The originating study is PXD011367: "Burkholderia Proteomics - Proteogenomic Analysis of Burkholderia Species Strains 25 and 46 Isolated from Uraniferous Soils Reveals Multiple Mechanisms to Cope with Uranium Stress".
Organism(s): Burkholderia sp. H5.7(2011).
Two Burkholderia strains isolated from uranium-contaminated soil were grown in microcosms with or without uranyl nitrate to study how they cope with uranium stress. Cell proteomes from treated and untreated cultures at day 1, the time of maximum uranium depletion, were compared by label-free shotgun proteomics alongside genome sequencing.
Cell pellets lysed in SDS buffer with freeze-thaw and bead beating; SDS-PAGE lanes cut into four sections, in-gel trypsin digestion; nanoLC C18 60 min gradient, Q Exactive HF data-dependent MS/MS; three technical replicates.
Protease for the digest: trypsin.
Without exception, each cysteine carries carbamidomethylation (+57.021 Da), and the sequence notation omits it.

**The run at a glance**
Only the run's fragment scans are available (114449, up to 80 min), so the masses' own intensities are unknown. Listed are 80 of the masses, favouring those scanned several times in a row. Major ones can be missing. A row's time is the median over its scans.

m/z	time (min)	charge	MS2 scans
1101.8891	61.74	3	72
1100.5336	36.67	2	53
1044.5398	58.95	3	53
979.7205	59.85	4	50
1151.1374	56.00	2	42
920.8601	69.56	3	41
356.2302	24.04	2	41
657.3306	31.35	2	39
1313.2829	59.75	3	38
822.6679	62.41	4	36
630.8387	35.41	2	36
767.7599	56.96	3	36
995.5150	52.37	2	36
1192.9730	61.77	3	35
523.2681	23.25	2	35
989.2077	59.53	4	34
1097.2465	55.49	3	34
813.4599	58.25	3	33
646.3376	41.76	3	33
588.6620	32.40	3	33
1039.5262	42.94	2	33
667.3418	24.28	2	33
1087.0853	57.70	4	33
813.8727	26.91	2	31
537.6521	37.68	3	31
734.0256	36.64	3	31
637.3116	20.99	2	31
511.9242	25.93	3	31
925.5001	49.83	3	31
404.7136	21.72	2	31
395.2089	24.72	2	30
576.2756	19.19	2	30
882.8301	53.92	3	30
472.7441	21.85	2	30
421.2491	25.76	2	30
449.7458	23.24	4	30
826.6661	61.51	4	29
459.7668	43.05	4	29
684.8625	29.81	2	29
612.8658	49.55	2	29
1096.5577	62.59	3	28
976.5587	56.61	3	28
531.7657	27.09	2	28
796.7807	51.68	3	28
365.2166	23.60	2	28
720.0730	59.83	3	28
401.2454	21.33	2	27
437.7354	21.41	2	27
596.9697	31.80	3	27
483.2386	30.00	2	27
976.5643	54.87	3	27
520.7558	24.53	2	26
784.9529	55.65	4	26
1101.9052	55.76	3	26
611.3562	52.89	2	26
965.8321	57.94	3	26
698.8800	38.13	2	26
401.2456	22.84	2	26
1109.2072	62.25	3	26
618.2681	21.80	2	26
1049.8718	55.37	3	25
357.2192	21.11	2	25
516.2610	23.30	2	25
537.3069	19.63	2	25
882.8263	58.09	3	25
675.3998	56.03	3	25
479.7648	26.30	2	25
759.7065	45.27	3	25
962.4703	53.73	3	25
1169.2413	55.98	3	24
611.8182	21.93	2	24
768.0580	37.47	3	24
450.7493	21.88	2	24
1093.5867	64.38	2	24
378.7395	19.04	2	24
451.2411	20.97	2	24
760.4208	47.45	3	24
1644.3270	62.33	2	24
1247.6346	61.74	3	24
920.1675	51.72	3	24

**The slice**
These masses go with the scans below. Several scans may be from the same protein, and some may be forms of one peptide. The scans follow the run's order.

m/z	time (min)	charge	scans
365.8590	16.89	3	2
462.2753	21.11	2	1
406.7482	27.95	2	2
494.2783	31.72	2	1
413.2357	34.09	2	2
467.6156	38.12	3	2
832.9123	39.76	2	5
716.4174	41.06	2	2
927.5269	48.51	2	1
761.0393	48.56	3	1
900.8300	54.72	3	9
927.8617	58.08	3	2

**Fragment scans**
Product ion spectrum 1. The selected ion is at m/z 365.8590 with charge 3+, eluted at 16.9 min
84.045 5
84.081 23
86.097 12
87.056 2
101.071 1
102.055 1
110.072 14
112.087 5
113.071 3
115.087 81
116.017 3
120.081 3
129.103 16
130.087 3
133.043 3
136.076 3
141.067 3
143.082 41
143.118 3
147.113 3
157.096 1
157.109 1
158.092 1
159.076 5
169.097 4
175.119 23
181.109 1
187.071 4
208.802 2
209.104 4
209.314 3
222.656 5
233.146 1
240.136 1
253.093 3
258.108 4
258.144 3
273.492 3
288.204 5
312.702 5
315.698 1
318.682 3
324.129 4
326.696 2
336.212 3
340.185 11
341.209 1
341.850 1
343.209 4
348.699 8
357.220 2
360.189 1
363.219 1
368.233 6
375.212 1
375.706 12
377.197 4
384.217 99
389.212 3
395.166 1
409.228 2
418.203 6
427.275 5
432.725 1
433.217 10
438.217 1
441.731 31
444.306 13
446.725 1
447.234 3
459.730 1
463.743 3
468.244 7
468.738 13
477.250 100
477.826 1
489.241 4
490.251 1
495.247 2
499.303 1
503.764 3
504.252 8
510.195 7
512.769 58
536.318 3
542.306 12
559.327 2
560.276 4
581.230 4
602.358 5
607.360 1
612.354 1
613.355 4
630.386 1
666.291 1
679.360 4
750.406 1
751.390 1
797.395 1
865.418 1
Fragment assignments:
175.119	y(1) +R
288.204	y(2) +L
444.306	y(3) +R
222.656	y(3)++
559.327	y(4) +D
348.699	y(5)++ +H
384.217	y(6)++ +A
441.731	y(7)++ +D
477.250	y(8)++ +A
512.769	y(9)++ +A
143.082	b(2) +AA
157.109	y(1)-H2O
158.092	y(1)-NH3
427.275	y(3)-NH3
542.306	y(4)-NH3
679.360	y(5)-NH3
340.185	y(5)-NH3++
750.406	y(6)-NH3
375.212	y(6)-H2O++
375.706	y(6)-NH3++
432.725	y(7)-H2O++
433.217	y(7)-NH3++
468.244	y(8)-H2O++
468.738	y(8)-NH3++
503.764	y(9)-H2O++
504.252	y(9)-NH3++
115.087	a(2)
360.189	p-NH3+++
159.076	int AD-CO
181.109	int AH-CO
187.071	int AD
209.104	int AH
253.093	int HD
258.108	int AAD
324.129	int DAH
395.166	int ADAH
86.097	L/I immonium
110.072	H immonium
112.087	R-NH3 immonium
First choice: AAADAHDRLR, 0.99
Protein: Amidase (WI38_05950, A0A102LR60, Burkholderia ubonensis)

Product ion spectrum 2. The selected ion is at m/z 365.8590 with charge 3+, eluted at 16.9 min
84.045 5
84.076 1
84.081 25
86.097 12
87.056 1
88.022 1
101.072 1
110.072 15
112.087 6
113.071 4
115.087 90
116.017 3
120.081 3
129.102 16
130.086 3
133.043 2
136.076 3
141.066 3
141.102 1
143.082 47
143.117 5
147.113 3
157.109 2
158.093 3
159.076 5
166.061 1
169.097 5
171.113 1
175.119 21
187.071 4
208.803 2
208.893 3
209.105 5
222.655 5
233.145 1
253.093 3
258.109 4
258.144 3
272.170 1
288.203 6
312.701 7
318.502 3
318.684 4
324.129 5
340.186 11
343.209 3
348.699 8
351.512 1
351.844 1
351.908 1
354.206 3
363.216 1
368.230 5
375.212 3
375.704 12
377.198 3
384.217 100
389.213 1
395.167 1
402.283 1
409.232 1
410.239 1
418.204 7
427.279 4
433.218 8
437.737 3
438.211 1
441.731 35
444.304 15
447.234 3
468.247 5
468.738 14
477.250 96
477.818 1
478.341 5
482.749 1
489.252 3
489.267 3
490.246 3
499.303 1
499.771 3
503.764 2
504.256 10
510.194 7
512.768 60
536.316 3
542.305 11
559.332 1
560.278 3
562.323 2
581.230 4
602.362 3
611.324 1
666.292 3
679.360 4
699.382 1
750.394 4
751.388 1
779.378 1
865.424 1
The same precursor as scan 1 and at about the same time. Recurring here: that scan's y(3), y(3)++, y(4), y(5)++, y(6)++, y(7)++, y(8)++ and y(9)++.
Fragment assignments:
175.119	y(1) +R
288.203	y(2) +L
444.304	y(3) +R
222.655	y(3)++
559.332	y(4) +D
348.699	y(5)++ +H
384.217	y(6)++ +A
441.731	y(7)++ +D
477.250	y(8)++ +A
318.502	y(8)+++
512.768	y(9)++ +A
143.082	b(2) +AA
157.109	y(1)-H2O
158.093	y(1)-NH3
427.279	y(3)-NH3
542.305	y(4)-NH3
679.360	y(5)-NH3
340.186	y(5)-NH3++
750.394	y(6)-NH3
375.212	y(6)-H2O++
375.704	y(6)-NH3++
865.424	y(7)-NH3
433.218	y(7)-NH3++
468.247	y(8)-H2O++
468.738	y(8)-NH3++
503.764	y(9)-H2O++
504.256	y(9)-NH3++
115.087	a(2)
159.076	int AD-CO
187.071	int AD
209.105	int AH
253.093	int HD
258.109	int AAD
324.129	int DAH
395.167	int ADAH
86.097	L/I immonium
110.072	H immonium
112.087	R-NH3 immonium
First choice: AAADAHDRLR, 0.99
Protein: Amidase (WI38_05950, A0A102LR60, Burkholderia ubonensis)

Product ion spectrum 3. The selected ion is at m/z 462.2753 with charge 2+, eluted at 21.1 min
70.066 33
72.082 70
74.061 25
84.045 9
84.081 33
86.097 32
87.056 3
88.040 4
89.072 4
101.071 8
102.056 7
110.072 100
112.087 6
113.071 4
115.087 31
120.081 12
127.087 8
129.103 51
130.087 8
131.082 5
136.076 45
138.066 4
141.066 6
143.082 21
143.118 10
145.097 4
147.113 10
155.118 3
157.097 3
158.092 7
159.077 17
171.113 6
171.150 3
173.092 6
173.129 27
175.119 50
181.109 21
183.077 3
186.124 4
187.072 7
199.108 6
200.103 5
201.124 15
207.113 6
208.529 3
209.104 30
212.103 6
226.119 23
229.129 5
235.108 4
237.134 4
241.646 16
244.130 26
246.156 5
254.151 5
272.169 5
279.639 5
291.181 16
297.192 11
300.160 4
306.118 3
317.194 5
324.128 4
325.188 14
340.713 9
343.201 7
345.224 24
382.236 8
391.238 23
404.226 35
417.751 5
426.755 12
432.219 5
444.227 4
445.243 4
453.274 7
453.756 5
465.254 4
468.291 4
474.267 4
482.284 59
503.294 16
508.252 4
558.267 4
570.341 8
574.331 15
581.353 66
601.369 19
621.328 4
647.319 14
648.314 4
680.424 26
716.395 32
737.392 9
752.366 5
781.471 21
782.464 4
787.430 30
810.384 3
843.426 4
Fragment assignments:
175.119	y(1) +R
345.224	y(3) +GL
482.284	y(4) +H
241.646	y(4)++
581.353	y(5) +V
291.181	y(5)++
680.424	y(6) +V
340.713	y(6)++
781.471	y(7) +T
391.238	y(7)++
426.755	y(8)++ +A
143.082	b(2) +AA
244.130	b(3) +T
343.201	b(4) +V
158.092	y(1)-NH3
465.254	y(4)-NH3
382.236	y(7)-H2O++
417.751	y(8)-H2O++
226.119	b(3)-H2O
325.188	b(4)-H2O
115.087	a(2)
453.274	p-H2O++
143.118	int GL-CO
145.097	int AT-CO
171.113	int GL
173.092	int AT
173.129	int TV-CO
201.124	int TV
237.134	int VH
72.082	V immonium
74.061	T immonium
86.097	L/I immonium
110.072	H immonium
112.087	R-NH3 immonium
First choice: AATVVHGLR, 0.99
Protein: acetyl-CoA C-acyltransferase (JAO13_16475, A0A8I1DN36, Burkholderia cepacia)
Probable co-eluting peptide: KAM(+15.99)QTAYAVSAAR [z=3] - y(2) 246.156, y(3) 317.194, y(4) 404.226, y(5) 503.294, y(6) 574.331, b(6) 647.319, y(7) 737.392, b(7) 810.384

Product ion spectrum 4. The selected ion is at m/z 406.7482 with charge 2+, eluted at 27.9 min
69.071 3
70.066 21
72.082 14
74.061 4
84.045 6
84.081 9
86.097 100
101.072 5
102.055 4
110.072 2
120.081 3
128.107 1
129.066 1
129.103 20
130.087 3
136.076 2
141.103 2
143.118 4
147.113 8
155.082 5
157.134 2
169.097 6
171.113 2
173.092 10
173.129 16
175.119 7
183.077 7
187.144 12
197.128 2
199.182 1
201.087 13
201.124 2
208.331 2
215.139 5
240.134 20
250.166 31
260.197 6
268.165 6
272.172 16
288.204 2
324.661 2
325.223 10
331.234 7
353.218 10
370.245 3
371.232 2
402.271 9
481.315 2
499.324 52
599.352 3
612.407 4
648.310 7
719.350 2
Fragment assignments:
147.113	y(1) +K
260.197	y(2) +L
331.234	y(3) +A
402.271	y(4) +A
499.324	y(5) +P
250.166	y(5)++
612.407	y(6) +I
201.087	b(2) +EA
129.103	y(1)-H2O
130.087	y(1)-NH3
183.077	b(2)-H2O
102.055	a(1)
173.092	a(2)
141.103	int PA-CO
169.097	int PA
240.134	int PAA
353.218	int AIPA
70.066	P immonium
84.045	E-H2O immonium
84.081	K-NH3 immonium
86.097	L/I immonium
First choice: EAIPAALK, 0.99
Protein: acetyl-CoA C-acyltransferase (JAO13_16475, A0A8I1DN36, Burkholderia cepacia)

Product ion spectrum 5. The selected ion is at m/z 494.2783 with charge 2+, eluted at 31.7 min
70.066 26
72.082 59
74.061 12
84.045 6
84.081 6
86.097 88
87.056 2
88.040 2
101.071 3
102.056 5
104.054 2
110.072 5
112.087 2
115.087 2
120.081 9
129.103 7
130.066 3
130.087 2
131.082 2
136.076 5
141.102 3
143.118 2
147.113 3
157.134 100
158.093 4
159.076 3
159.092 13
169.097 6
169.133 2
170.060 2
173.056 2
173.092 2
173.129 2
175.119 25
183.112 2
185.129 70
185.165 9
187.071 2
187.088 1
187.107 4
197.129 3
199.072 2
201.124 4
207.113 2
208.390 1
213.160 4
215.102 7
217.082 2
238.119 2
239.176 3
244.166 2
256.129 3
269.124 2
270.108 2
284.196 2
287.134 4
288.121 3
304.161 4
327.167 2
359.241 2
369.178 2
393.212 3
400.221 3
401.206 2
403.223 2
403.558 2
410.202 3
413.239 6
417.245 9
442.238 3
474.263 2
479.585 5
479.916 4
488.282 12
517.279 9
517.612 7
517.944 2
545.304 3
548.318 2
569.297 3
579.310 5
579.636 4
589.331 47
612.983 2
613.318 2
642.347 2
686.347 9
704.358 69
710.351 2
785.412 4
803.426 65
Fragment assignments: nothing assigned
First choice: not identified

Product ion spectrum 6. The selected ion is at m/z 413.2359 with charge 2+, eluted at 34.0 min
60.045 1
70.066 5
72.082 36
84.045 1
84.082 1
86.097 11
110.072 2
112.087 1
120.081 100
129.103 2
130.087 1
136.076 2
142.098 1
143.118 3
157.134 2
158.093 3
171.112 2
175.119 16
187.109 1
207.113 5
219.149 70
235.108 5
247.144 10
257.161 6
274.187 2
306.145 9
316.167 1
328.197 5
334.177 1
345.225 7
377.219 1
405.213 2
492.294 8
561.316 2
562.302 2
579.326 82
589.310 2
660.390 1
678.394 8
Fragment assignments:
175.119	y(1) +R
274.187	y(2) +V
345.225	y(3) +A
492.294	y(4) +F
579.326	y(5) +S
678.394	y(6) +V
247.144	b(2) +FV
334.177	b(3) +S
158.093	y(1)-NH3
257.161	y(2)-NH3
328.197	y(3)-NH3
561.316	y(5)-H2O
562.302	y(5)-NH3
660.390	y(6)-H2O
316.167	b(3)-H2O
219.149	a(2)
143.118	int AV-CO
171.112	int AV
187.109	int VS
207.113	int SF-CO
235.108	int SF
306.145	int SFA
405.213	int VSFA
60.045	S immonium
72.082	V immonium
112.087	R-NH3 immonium
120.081	F immonium
First choice: FVSFAVR, 0.99
Protein: acetyl-CoA C-acyltransferase (JAO13_16475, A0A8I1DN36, Burkholderia cepacia)

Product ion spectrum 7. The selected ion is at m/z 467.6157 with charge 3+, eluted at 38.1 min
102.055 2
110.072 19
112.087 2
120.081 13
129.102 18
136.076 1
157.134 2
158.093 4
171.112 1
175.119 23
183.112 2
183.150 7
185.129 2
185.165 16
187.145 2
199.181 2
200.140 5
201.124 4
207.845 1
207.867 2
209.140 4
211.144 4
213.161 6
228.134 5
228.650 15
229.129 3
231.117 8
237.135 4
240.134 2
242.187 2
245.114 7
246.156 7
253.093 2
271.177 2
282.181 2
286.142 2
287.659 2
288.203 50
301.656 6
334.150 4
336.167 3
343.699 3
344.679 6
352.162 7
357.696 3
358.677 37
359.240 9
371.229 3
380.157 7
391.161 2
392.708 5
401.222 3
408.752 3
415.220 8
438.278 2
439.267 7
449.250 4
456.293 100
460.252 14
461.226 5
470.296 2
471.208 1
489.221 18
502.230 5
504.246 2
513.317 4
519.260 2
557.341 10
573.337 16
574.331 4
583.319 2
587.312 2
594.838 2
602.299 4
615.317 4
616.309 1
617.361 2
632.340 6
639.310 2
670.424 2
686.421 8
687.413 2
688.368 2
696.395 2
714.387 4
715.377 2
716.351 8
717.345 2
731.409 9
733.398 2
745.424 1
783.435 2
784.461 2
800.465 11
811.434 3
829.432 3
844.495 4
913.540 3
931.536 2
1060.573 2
Fragment assignments:
175.119	y(1) +R
246.156	y(2) +A
359.240	y(3) +L
456.293	y(4) +P
228.650	y(4)++
557.341	y(5) +T
670.424	y(6) +L
784.461	y(7) +N
931.536	y(8) +F
1060.573	y(9) +E
594.838	y(10)++ +K
213.161	b(2) +VL
470.296	b(4) +KE
617.361	b(5) +F
731.409	b(6) +N
844.495	b(7) +L
158.093	y(1)-NH3
229.129	y(2)-NH3
439.267	y(4)-NH3
714.387	b(6)-NH3
357.696	b(6)-NH3++
185.165	a(2)
282.181	int PLA
371.229	int LKE
391.161	int EFN
504.246	int EFNL
519.260	int KEFN
102.055	E immonium
112.087	R-NH3 immonium
120.081	F immonium
First choice: VLKEFNLTPLAR, 0.99
Protein: acetyl-CoA C-acyltransferase (JAO13_16475, A0A8I1DN36, Burkholderia cepacia)

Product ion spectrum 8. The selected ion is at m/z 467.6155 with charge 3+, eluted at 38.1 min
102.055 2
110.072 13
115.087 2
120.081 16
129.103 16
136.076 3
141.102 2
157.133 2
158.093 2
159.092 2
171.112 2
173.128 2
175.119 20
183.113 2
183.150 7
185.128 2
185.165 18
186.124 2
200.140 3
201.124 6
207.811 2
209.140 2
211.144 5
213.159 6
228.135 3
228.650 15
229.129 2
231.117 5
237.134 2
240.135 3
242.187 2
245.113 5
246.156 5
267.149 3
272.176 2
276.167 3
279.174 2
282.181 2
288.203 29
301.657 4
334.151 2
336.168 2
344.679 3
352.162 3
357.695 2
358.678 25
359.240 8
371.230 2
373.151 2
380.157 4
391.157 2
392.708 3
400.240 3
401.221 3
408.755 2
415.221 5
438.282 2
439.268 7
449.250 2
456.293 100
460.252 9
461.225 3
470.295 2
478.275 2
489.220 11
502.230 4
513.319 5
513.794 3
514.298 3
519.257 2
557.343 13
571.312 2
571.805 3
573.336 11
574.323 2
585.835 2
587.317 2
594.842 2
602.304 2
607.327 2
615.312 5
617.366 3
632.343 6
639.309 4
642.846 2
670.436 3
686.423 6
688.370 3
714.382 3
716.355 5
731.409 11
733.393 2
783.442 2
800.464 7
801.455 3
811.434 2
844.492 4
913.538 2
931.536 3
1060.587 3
The same precursor as scan 7 and at about the same time. Shared peaks include that scan's y(2), y(3), y(4), y(4)++, y(5), y(8), y(9) and y(10)++.
Fragment assignments:
175.119	y(1) +R
246.156	y(2) +A
359.240	y(3) +L
456.293	y(4) +P
228.650	y(4)++
557.343	y(5) +T
279.174	y(5)++
931.536	y(8) +FNL
1060.587	y(9) +E
594.842	y(10)++ +K
213.159	b(2) +VL
470.295	b(4) +KE
617.366	b(5) +F
731.409	b(6) +N
844.492	b(7) +L
158.093	y(1)-NH3
229.129	y(2)-NH3
438.282	y(4)-H2O
439.268	y(4)-NH3
585.835	y(10)-H2O++
714.382	b(6)-NH3
357.695	b(6)-NH3++
185.165	a(2)
157.133	int LA-CO
183.150	int PL-CO
185.128	int LA
200.140	int NL-CO
211.144	int PL
228.135	int NL
242.187	int LK
282.181	int PLA
371.230	int LKE
519.257	int KEFN
102.055	E immonium
120.081	F immonium
First choice: VLKEFNLTPLAR, 0.99
Protein: acetyl-CoA C-acyltransferase (JAO13_16475, A0A8I1DN36, Burkholderia cepacia)

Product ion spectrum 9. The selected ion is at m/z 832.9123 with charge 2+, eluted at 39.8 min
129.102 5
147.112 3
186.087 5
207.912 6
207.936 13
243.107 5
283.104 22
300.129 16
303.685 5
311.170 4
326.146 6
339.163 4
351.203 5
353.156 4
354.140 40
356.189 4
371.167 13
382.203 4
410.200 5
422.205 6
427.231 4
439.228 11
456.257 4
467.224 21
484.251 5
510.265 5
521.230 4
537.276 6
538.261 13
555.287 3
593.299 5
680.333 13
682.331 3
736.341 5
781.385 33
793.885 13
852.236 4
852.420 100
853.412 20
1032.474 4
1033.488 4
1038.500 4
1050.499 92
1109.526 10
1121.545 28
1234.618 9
Fragment assignments: nothing assigned
First choice: no confident match

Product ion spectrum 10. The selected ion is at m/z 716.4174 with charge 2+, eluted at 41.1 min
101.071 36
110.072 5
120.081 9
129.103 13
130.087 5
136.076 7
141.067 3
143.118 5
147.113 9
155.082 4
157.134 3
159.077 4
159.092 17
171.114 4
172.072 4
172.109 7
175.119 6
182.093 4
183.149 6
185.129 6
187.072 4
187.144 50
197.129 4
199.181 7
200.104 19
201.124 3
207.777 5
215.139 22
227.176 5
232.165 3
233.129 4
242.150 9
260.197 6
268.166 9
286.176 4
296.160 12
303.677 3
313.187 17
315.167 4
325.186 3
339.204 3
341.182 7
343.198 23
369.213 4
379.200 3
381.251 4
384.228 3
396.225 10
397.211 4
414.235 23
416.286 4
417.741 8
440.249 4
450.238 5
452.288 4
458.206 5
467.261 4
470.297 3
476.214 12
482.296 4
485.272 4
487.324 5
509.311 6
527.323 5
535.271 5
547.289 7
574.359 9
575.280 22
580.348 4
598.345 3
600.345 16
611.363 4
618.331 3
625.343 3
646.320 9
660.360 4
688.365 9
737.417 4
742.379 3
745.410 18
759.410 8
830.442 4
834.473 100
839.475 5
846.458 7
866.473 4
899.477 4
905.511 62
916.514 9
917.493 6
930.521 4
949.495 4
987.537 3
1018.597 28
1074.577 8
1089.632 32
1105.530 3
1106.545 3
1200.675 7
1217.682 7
Fragment assignments:
147.113	y(1) +K
260.197	y(2) +I
487.324	y(4) +QV
574.359	y(5) +S
737.417	y(6) +Y
369.213	y(6)++
834.473	y(7) +P
417.741	y(7)++
905.511	y(8) +A
1018.597	y(9) +L
1089.632	y(10) +A
1217.682	y(11) +Q
215.139	b(2) +TL
343.198	b(3) +Q
414.235	b(4) +A
527.323	b(5) +L
129.103	y(1)-H2O
130.087	y(1)-NH3
470.297	y(4)-NH3
1200.675	y(11)-NH3
600.345	y(11)-H2O++
197.129	b(2)-H2O
325.186	b(3)-H2O
396.225	b(4)-H2O
397.211	b(4)-NH3
509.311	b(5)-H2O
580.348	b(6)-H2O
187.144	a(2)
157.134	int AL-CO
172.109	int QA-CO
185.129	int AL
200.104	int QA
242.150	int LQ
313.187	int LQA
315.167	int SQV
384.228	int QALA
476.214	int PYSQ
575.280	int PYSQV
688.365	int PYSQVI
101.071	Q immonium
136.076	Y immonium
First choice: TLQALAPYSQVIK, 0.99
Protein: DotU family type IV/VI secretion system protein (CO711_10575, A0ABN5CZ64, Burkholderia cepacia)

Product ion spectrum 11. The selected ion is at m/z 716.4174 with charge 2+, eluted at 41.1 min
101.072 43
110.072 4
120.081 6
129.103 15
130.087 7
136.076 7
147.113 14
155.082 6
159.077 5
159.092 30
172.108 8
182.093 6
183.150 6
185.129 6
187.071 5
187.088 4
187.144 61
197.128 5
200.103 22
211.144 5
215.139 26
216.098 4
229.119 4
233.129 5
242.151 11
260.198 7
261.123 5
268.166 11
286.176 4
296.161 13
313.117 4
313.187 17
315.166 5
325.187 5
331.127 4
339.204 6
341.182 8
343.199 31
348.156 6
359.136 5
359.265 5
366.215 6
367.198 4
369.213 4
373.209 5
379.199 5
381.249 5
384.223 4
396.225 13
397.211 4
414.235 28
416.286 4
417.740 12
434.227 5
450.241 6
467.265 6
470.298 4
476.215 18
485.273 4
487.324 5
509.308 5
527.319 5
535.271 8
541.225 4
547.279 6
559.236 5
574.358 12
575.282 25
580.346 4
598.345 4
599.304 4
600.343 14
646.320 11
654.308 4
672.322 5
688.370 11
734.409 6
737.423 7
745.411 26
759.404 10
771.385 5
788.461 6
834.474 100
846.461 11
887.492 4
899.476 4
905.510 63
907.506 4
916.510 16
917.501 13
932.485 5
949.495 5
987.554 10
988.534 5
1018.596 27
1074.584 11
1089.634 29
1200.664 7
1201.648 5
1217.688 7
The same precursor as scan 10 and at about the same time. Shared peaks include scan 10's y(6), y(6)++, y(7), y(7)++, y(8), y(9), y(10) and y(11).
Fragment assignments:
147.113	y(1) +K
260.198	y(2) +I
359.265	y(3) +V
487.324	y(4) +Q
574.358	y(5) +S
737.423	y(6) +Y
369.213	y(6)++
834.474	y(7) +P
417.740	y(7)++
905.510	y(8) +A
1018.596	y(9) +L
1089.634	y(10) +A
1217.688	y(11) +Q
215.139	b(2) +TL
343.199	b(3) +Q
414.235	b(4) +A
527.319	b(5) +L
129.103	y(1)-H2O
130.087	y(1)-NH3
470.298	y(4)-NH3
887.492	y(8)-H2O
1200.664	y(11)-NH3
600.343	y(11)-H2O++
197.128	b(2)-H2O
325.187	b(3)-H2O
396.225	b(4)-H2O
397.211	b(4)-NH3
509.308	b(5)-H2O
580.346	b(6)-H2O
187.144	a(2)
172.108	int QA-CO
185.129	int AL
200.103	int QA
216.098	int SQ
233.129	int PY-CO
242.151	int LQ
261.123	int PY
313.187	int LQA
315.166	int SQV
348.156	int PYS
384.223	int QALA
476.215	int PYSQ
575.282	int PYSQV
688.370	int PYSQVI
101.072	Q immonium
136.076	Y immonium
First choice: TLQALAPYSQVIK, 0.99
Protein: DotU family type IV/VI secretion system protein (CO711_10575, A0ABN5CZ64, Burkholderia cepacia)

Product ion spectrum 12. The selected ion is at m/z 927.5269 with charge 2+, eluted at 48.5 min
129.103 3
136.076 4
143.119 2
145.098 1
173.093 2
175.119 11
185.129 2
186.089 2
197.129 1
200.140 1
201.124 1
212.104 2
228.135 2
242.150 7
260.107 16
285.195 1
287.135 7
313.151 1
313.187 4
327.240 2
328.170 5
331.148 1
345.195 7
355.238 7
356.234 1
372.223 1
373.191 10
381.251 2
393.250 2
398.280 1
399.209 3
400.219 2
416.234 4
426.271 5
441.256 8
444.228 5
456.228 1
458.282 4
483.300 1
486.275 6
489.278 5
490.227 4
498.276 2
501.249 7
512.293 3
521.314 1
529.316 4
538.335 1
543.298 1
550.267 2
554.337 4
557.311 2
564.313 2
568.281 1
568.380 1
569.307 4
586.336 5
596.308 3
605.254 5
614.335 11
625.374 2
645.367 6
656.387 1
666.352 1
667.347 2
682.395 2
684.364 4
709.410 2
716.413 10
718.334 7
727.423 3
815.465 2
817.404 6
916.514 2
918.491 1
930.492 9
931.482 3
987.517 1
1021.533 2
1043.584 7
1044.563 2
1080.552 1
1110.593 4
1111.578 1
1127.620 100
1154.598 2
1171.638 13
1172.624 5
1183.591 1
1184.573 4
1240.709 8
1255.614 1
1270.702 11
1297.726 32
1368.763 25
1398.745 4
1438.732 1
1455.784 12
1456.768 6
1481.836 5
Fragment assignments:
175.119	y(1) +R
489.278	y(4) +TVN
645.367	y(6) +GV
1127.620	y(11)
564.313	y(11)++
1240.709	y(12) +L
1297.726	y(13) +G
1368.763	y(14) +A
1481.836	y(15) +L
260.107	b(3) +MGA
373.191	b(4) +L
486.275	b(5) +L
557.311	b(6) +A
614.335	b(7) +G
727.423	b(8) +L
1110.593	y(11)-NH3
709.410	b(8)-H2O
345.195	a(4)
458.282	a(5)
529.316	a(6)
586.336	a(7)
185.129	int AL
201.124	int TV
242.150	int GAL
313.187	int VGGV
First choice: MGALLAGLPQTVGGVTVNR, 0.99
Protein: acetyl-CoA C-acyltransferase (JAO13_16475, A0A8I1DN36, Burkholderia cepacia)

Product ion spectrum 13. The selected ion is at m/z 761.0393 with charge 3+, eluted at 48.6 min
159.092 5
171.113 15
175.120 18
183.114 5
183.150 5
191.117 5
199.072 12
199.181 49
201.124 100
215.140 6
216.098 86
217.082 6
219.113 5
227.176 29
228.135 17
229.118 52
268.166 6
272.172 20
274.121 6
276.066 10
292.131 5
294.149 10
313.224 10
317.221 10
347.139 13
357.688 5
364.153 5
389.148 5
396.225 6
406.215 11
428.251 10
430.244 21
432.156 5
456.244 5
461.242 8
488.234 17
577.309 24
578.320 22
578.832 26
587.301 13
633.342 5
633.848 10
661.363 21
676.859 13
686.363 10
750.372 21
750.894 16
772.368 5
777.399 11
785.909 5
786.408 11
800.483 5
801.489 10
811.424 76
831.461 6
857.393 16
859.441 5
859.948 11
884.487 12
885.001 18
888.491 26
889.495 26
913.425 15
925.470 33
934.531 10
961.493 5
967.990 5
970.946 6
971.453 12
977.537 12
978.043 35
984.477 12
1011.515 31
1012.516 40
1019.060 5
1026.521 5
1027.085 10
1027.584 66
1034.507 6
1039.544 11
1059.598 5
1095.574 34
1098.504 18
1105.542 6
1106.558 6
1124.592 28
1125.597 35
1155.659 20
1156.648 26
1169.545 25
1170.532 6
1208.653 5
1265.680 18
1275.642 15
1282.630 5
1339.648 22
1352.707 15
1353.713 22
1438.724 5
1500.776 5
Fragment assignments:
175.120	y(1) +R
272.172	y(2) +P
430.244	y(4) +GT
577.309	y(5) +F
357.688	y(6)++ +H
811.424	y(7) +P
406.215	y(7)++
925.470	y(8) +N
1095.574	y(10) +GL
1208.653	y(11) +L
1265.680	y(12) +G
633.342	y(12)++
1352.707	y(13) +S
676.859	y(13)++
785.909	y(15)++ +AF
859.441	y(16)++ +F
216.098	b(2) +TN
347.139	b(3) +M
777.399	y(15)-NH3++
199.072	b(2)-NH3
228.135	int GLG
274.121	int FSG-H2O
292.131	int FSG
364.153	int SEF
633.848	y(12)++ M+1
786.408	y(15)++ M+1
859.948	y(16)++ M+1
1353.713	y(13) M+1
First choice: TNMSEFAFSGLGLNPHFGTPR at M+1, 0.99
Protein: Amidase (WI38_05950, A0A102LR60, Burkholderia ubonensis)

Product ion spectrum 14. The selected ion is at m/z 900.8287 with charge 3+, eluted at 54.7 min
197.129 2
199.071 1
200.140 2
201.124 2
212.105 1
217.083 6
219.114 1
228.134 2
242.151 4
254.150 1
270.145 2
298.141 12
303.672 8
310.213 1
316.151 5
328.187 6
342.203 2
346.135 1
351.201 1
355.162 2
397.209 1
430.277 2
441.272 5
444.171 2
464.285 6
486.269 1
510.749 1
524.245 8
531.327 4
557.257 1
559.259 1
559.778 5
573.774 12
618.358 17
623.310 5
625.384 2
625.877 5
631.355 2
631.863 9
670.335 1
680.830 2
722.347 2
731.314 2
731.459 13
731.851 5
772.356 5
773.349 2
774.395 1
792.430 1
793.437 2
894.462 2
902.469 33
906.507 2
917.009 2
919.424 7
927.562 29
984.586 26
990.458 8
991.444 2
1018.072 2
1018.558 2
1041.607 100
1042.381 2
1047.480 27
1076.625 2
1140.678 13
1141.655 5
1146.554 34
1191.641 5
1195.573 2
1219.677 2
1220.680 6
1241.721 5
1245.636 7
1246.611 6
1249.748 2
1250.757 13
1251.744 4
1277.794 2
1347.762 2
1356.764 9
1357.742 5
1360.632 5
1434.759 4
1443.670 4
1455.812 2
Fragment assignments: nothing assigned
First choice: none found

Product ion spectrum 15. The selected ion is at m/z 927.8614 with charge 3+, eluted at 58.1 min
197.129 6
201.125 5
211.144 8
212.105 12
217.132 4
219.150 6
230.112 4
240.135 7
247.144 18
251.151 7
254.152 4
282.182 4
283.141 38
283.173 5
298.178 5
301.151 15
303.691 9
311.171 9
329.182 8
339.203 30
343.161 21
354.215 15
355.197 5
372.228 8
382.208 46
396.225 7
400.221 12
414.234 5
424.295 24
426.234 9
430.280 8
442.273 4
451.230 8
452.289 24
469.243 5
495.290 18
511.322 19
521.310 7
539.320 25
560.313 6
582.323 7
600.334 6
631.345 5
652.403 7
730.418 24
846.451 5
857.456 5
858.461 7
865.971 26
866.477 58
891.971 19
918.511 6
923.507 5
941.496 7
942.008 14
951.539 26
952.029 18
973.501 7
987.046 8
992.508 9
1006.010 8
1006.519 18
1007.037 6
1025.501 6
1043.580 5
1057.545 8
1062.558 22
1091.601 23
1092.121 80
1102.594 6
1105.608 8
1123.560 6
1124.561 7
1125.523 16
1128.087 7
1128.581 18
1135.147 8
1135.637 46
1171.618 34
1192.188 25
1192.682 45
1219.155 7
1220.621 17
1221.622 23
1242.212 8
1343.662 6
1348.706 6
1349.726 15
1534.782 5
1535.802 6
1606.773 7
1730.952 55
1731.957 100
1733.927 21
Fragment assignments:
560.313	y(5)
631.345	y(6) +A
730.418	y(7) +V
992.508	y(9) +FD
1105.608	y(10) +L
1220.621	y(11) +D
1348.706	y(12) +K
1730.952	y(16)
865.971	y(16)++
1091.601	y(21)++
1135.147	y(22)++ +S
301.151	b(4)
400.221	b(5) +V
600.334	b(7) +LS
857.456	y(16)-NH3++
942.008	y(18)-H2O++
283.141	b(4)-H2O
382.208	b(5)-H2O
495.290	b(6)-H2O
582.323	b(7)-H2O
230.112	int AGT
282.182	int PLA
298.178	int LSP
311.171	int QVT-H2O
329.182	int QVT
339.203	int PLAG
343.161	int DVAG
452.289	int PLAGI
511.322	int PVSVK
1221.622	y(11) M+1
1731.957	y(16) M+1
First choice: AAGTVLSPLAGIPVSVKDLFDVAGQVTR, 0.90
Protein: Amidase (WI38_05950, A0A102LR60, Burkholderia ubonensis)

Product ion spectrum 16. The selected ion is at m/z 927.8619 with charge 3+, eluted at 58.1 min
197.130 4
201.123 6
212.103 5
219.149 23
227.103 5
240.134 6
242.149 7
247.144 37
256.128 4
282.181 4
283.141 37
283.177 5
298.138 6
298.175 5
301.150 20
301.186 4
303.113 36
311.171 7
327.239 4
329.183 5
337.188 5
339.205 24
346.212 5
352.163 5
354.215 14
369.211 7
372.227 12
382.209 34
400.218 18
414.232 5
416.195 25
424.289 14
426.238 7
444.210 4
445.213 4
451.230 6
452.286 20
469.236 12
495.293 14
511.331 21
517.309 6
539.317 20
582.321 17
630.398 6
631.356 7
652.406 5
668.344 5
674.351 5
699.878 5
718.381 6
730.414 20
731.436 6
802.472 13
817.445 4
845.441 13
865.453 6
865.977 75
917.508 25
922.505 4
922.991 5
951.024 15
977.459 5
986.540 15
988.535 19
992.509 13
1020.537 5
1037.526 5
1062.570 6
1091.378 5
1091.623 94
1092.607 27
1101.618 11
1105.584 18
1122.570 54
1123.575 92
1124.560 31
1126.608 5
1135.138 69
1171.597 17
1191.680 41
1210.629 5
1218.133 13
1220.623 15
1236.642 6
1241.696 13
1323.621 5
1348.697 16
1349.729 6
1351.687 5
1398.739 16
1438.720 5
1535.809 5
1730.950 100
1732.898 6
The same precursor as scan 15 and at about the same time. The peaks in common include that scan's y(9), y(10), y(11), y(12), y(16), y(16)++, y(21)++ and y(22)++.
Fragment assignments:
631.356	y(6)
730.414	y(7) +V
845.441	y(8) +D
992.509	y(9) +F
1105.584	y(10) +L
1220.623	y(11) +D
1348.697	y(12) +K
817.445	y(15)++ +VSV
1730.950	y(16) +P
865.977	y(16)++
922.505	y(17)++ +I
951.024	y(18)++ +G
986.540	y(19)++ +A
1091.623	y(21)++ +PL
1135.138	y(22)++ +S
1191.680	y(23)++ +L
301.150	b(4)
400.218	b(5) +V
1126.608	y(22)-NH3++
283.141	b(4)-H2O
382.209	b(5)-H2O
495.293	b(6)-H2O
582.321	b(7)-H2O
197.130	int PV
201.123	int TV
242.149	int LAG
282.181	int PLA
298.175	int LSP
311.171	int QVT-H2O
329.183	int QVT
369.211	int SPLA
452.286	int PLAGI
First choice: AAGTVLSPLAGIPVSVKDLFDVAGQVTR, 0.99
Protein: Amidase (WI38_05950, A0A102LR60, Burkholderia ubonensis)
Probable co-eluting peptide: FVVPELLQHFATPEALADATLTQLR [z=3] - b(2) 247.144, b(3) 346.212, y(4) 517.309, y(6) 731.436, y(7) 802.472, y(9) 988.535, y(10) 1101.618

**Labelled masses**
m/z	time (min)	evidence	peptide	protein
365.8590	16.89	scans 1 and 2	AAADAHDRLR	Amidase (A0A102LR60)
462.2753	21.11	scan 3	AATVVHGLR	acetyl-CoA C-acyltransferase (A0A8I1DN36)
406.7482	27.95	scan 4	EAIPAALK	acetyl-CoA C-acyltransferase (A0A8I1DN36)
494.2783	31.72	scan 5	unlabelled	-
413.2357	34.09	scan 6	FVSFAVR	acetyl-CoA C-acyltransferase (A0A8I1DN36)
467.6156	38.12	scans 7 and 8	VLKEFNLTPLAR	acetyl-CoA C-acyltransferase (A0A8I1DN36)
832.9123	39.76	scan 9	unlabelled	-
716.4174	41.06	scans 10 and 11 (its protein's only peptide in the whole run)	TLQALAPYSQVIK	DotU family type IV/VI secretion system protein (A0ABN5CZ64) (rests on one peptide)
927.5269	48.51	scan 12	MGALLAGLPQTVGGVTVNR	acetyl-CoA C-acyltransferase (A0A8I1DN36)
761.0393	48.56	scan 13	TNMSEFAFSGLGLNPHFGTPR at M+1	Amidase (A0A102LR60)
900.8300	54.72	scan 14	unlabelled	-
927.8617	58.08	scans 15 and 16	AAGTVLSPLAGIPVSVKDLFDVAGQVTR	Amidase (A0A102LR60)

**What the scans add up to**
- Scans 1, 2, 13, 15 and 16: 3 peptides of Amidase (WI38_05950, A0A102LR60, Burkholderia ubonensis). These scans cover residues 56-93 and 126-146 of its 458 residues.
- Scans 3, 4, 6, 7, 8 and 12: 5 peptides of acetyl-CoA C-acyltransferase (JAO13_16475, A0A8I1DN36, Burkholderia cepacia). These scans cover residues 75-93, 270-288, 301-308 and 365-373 of its 399 residues.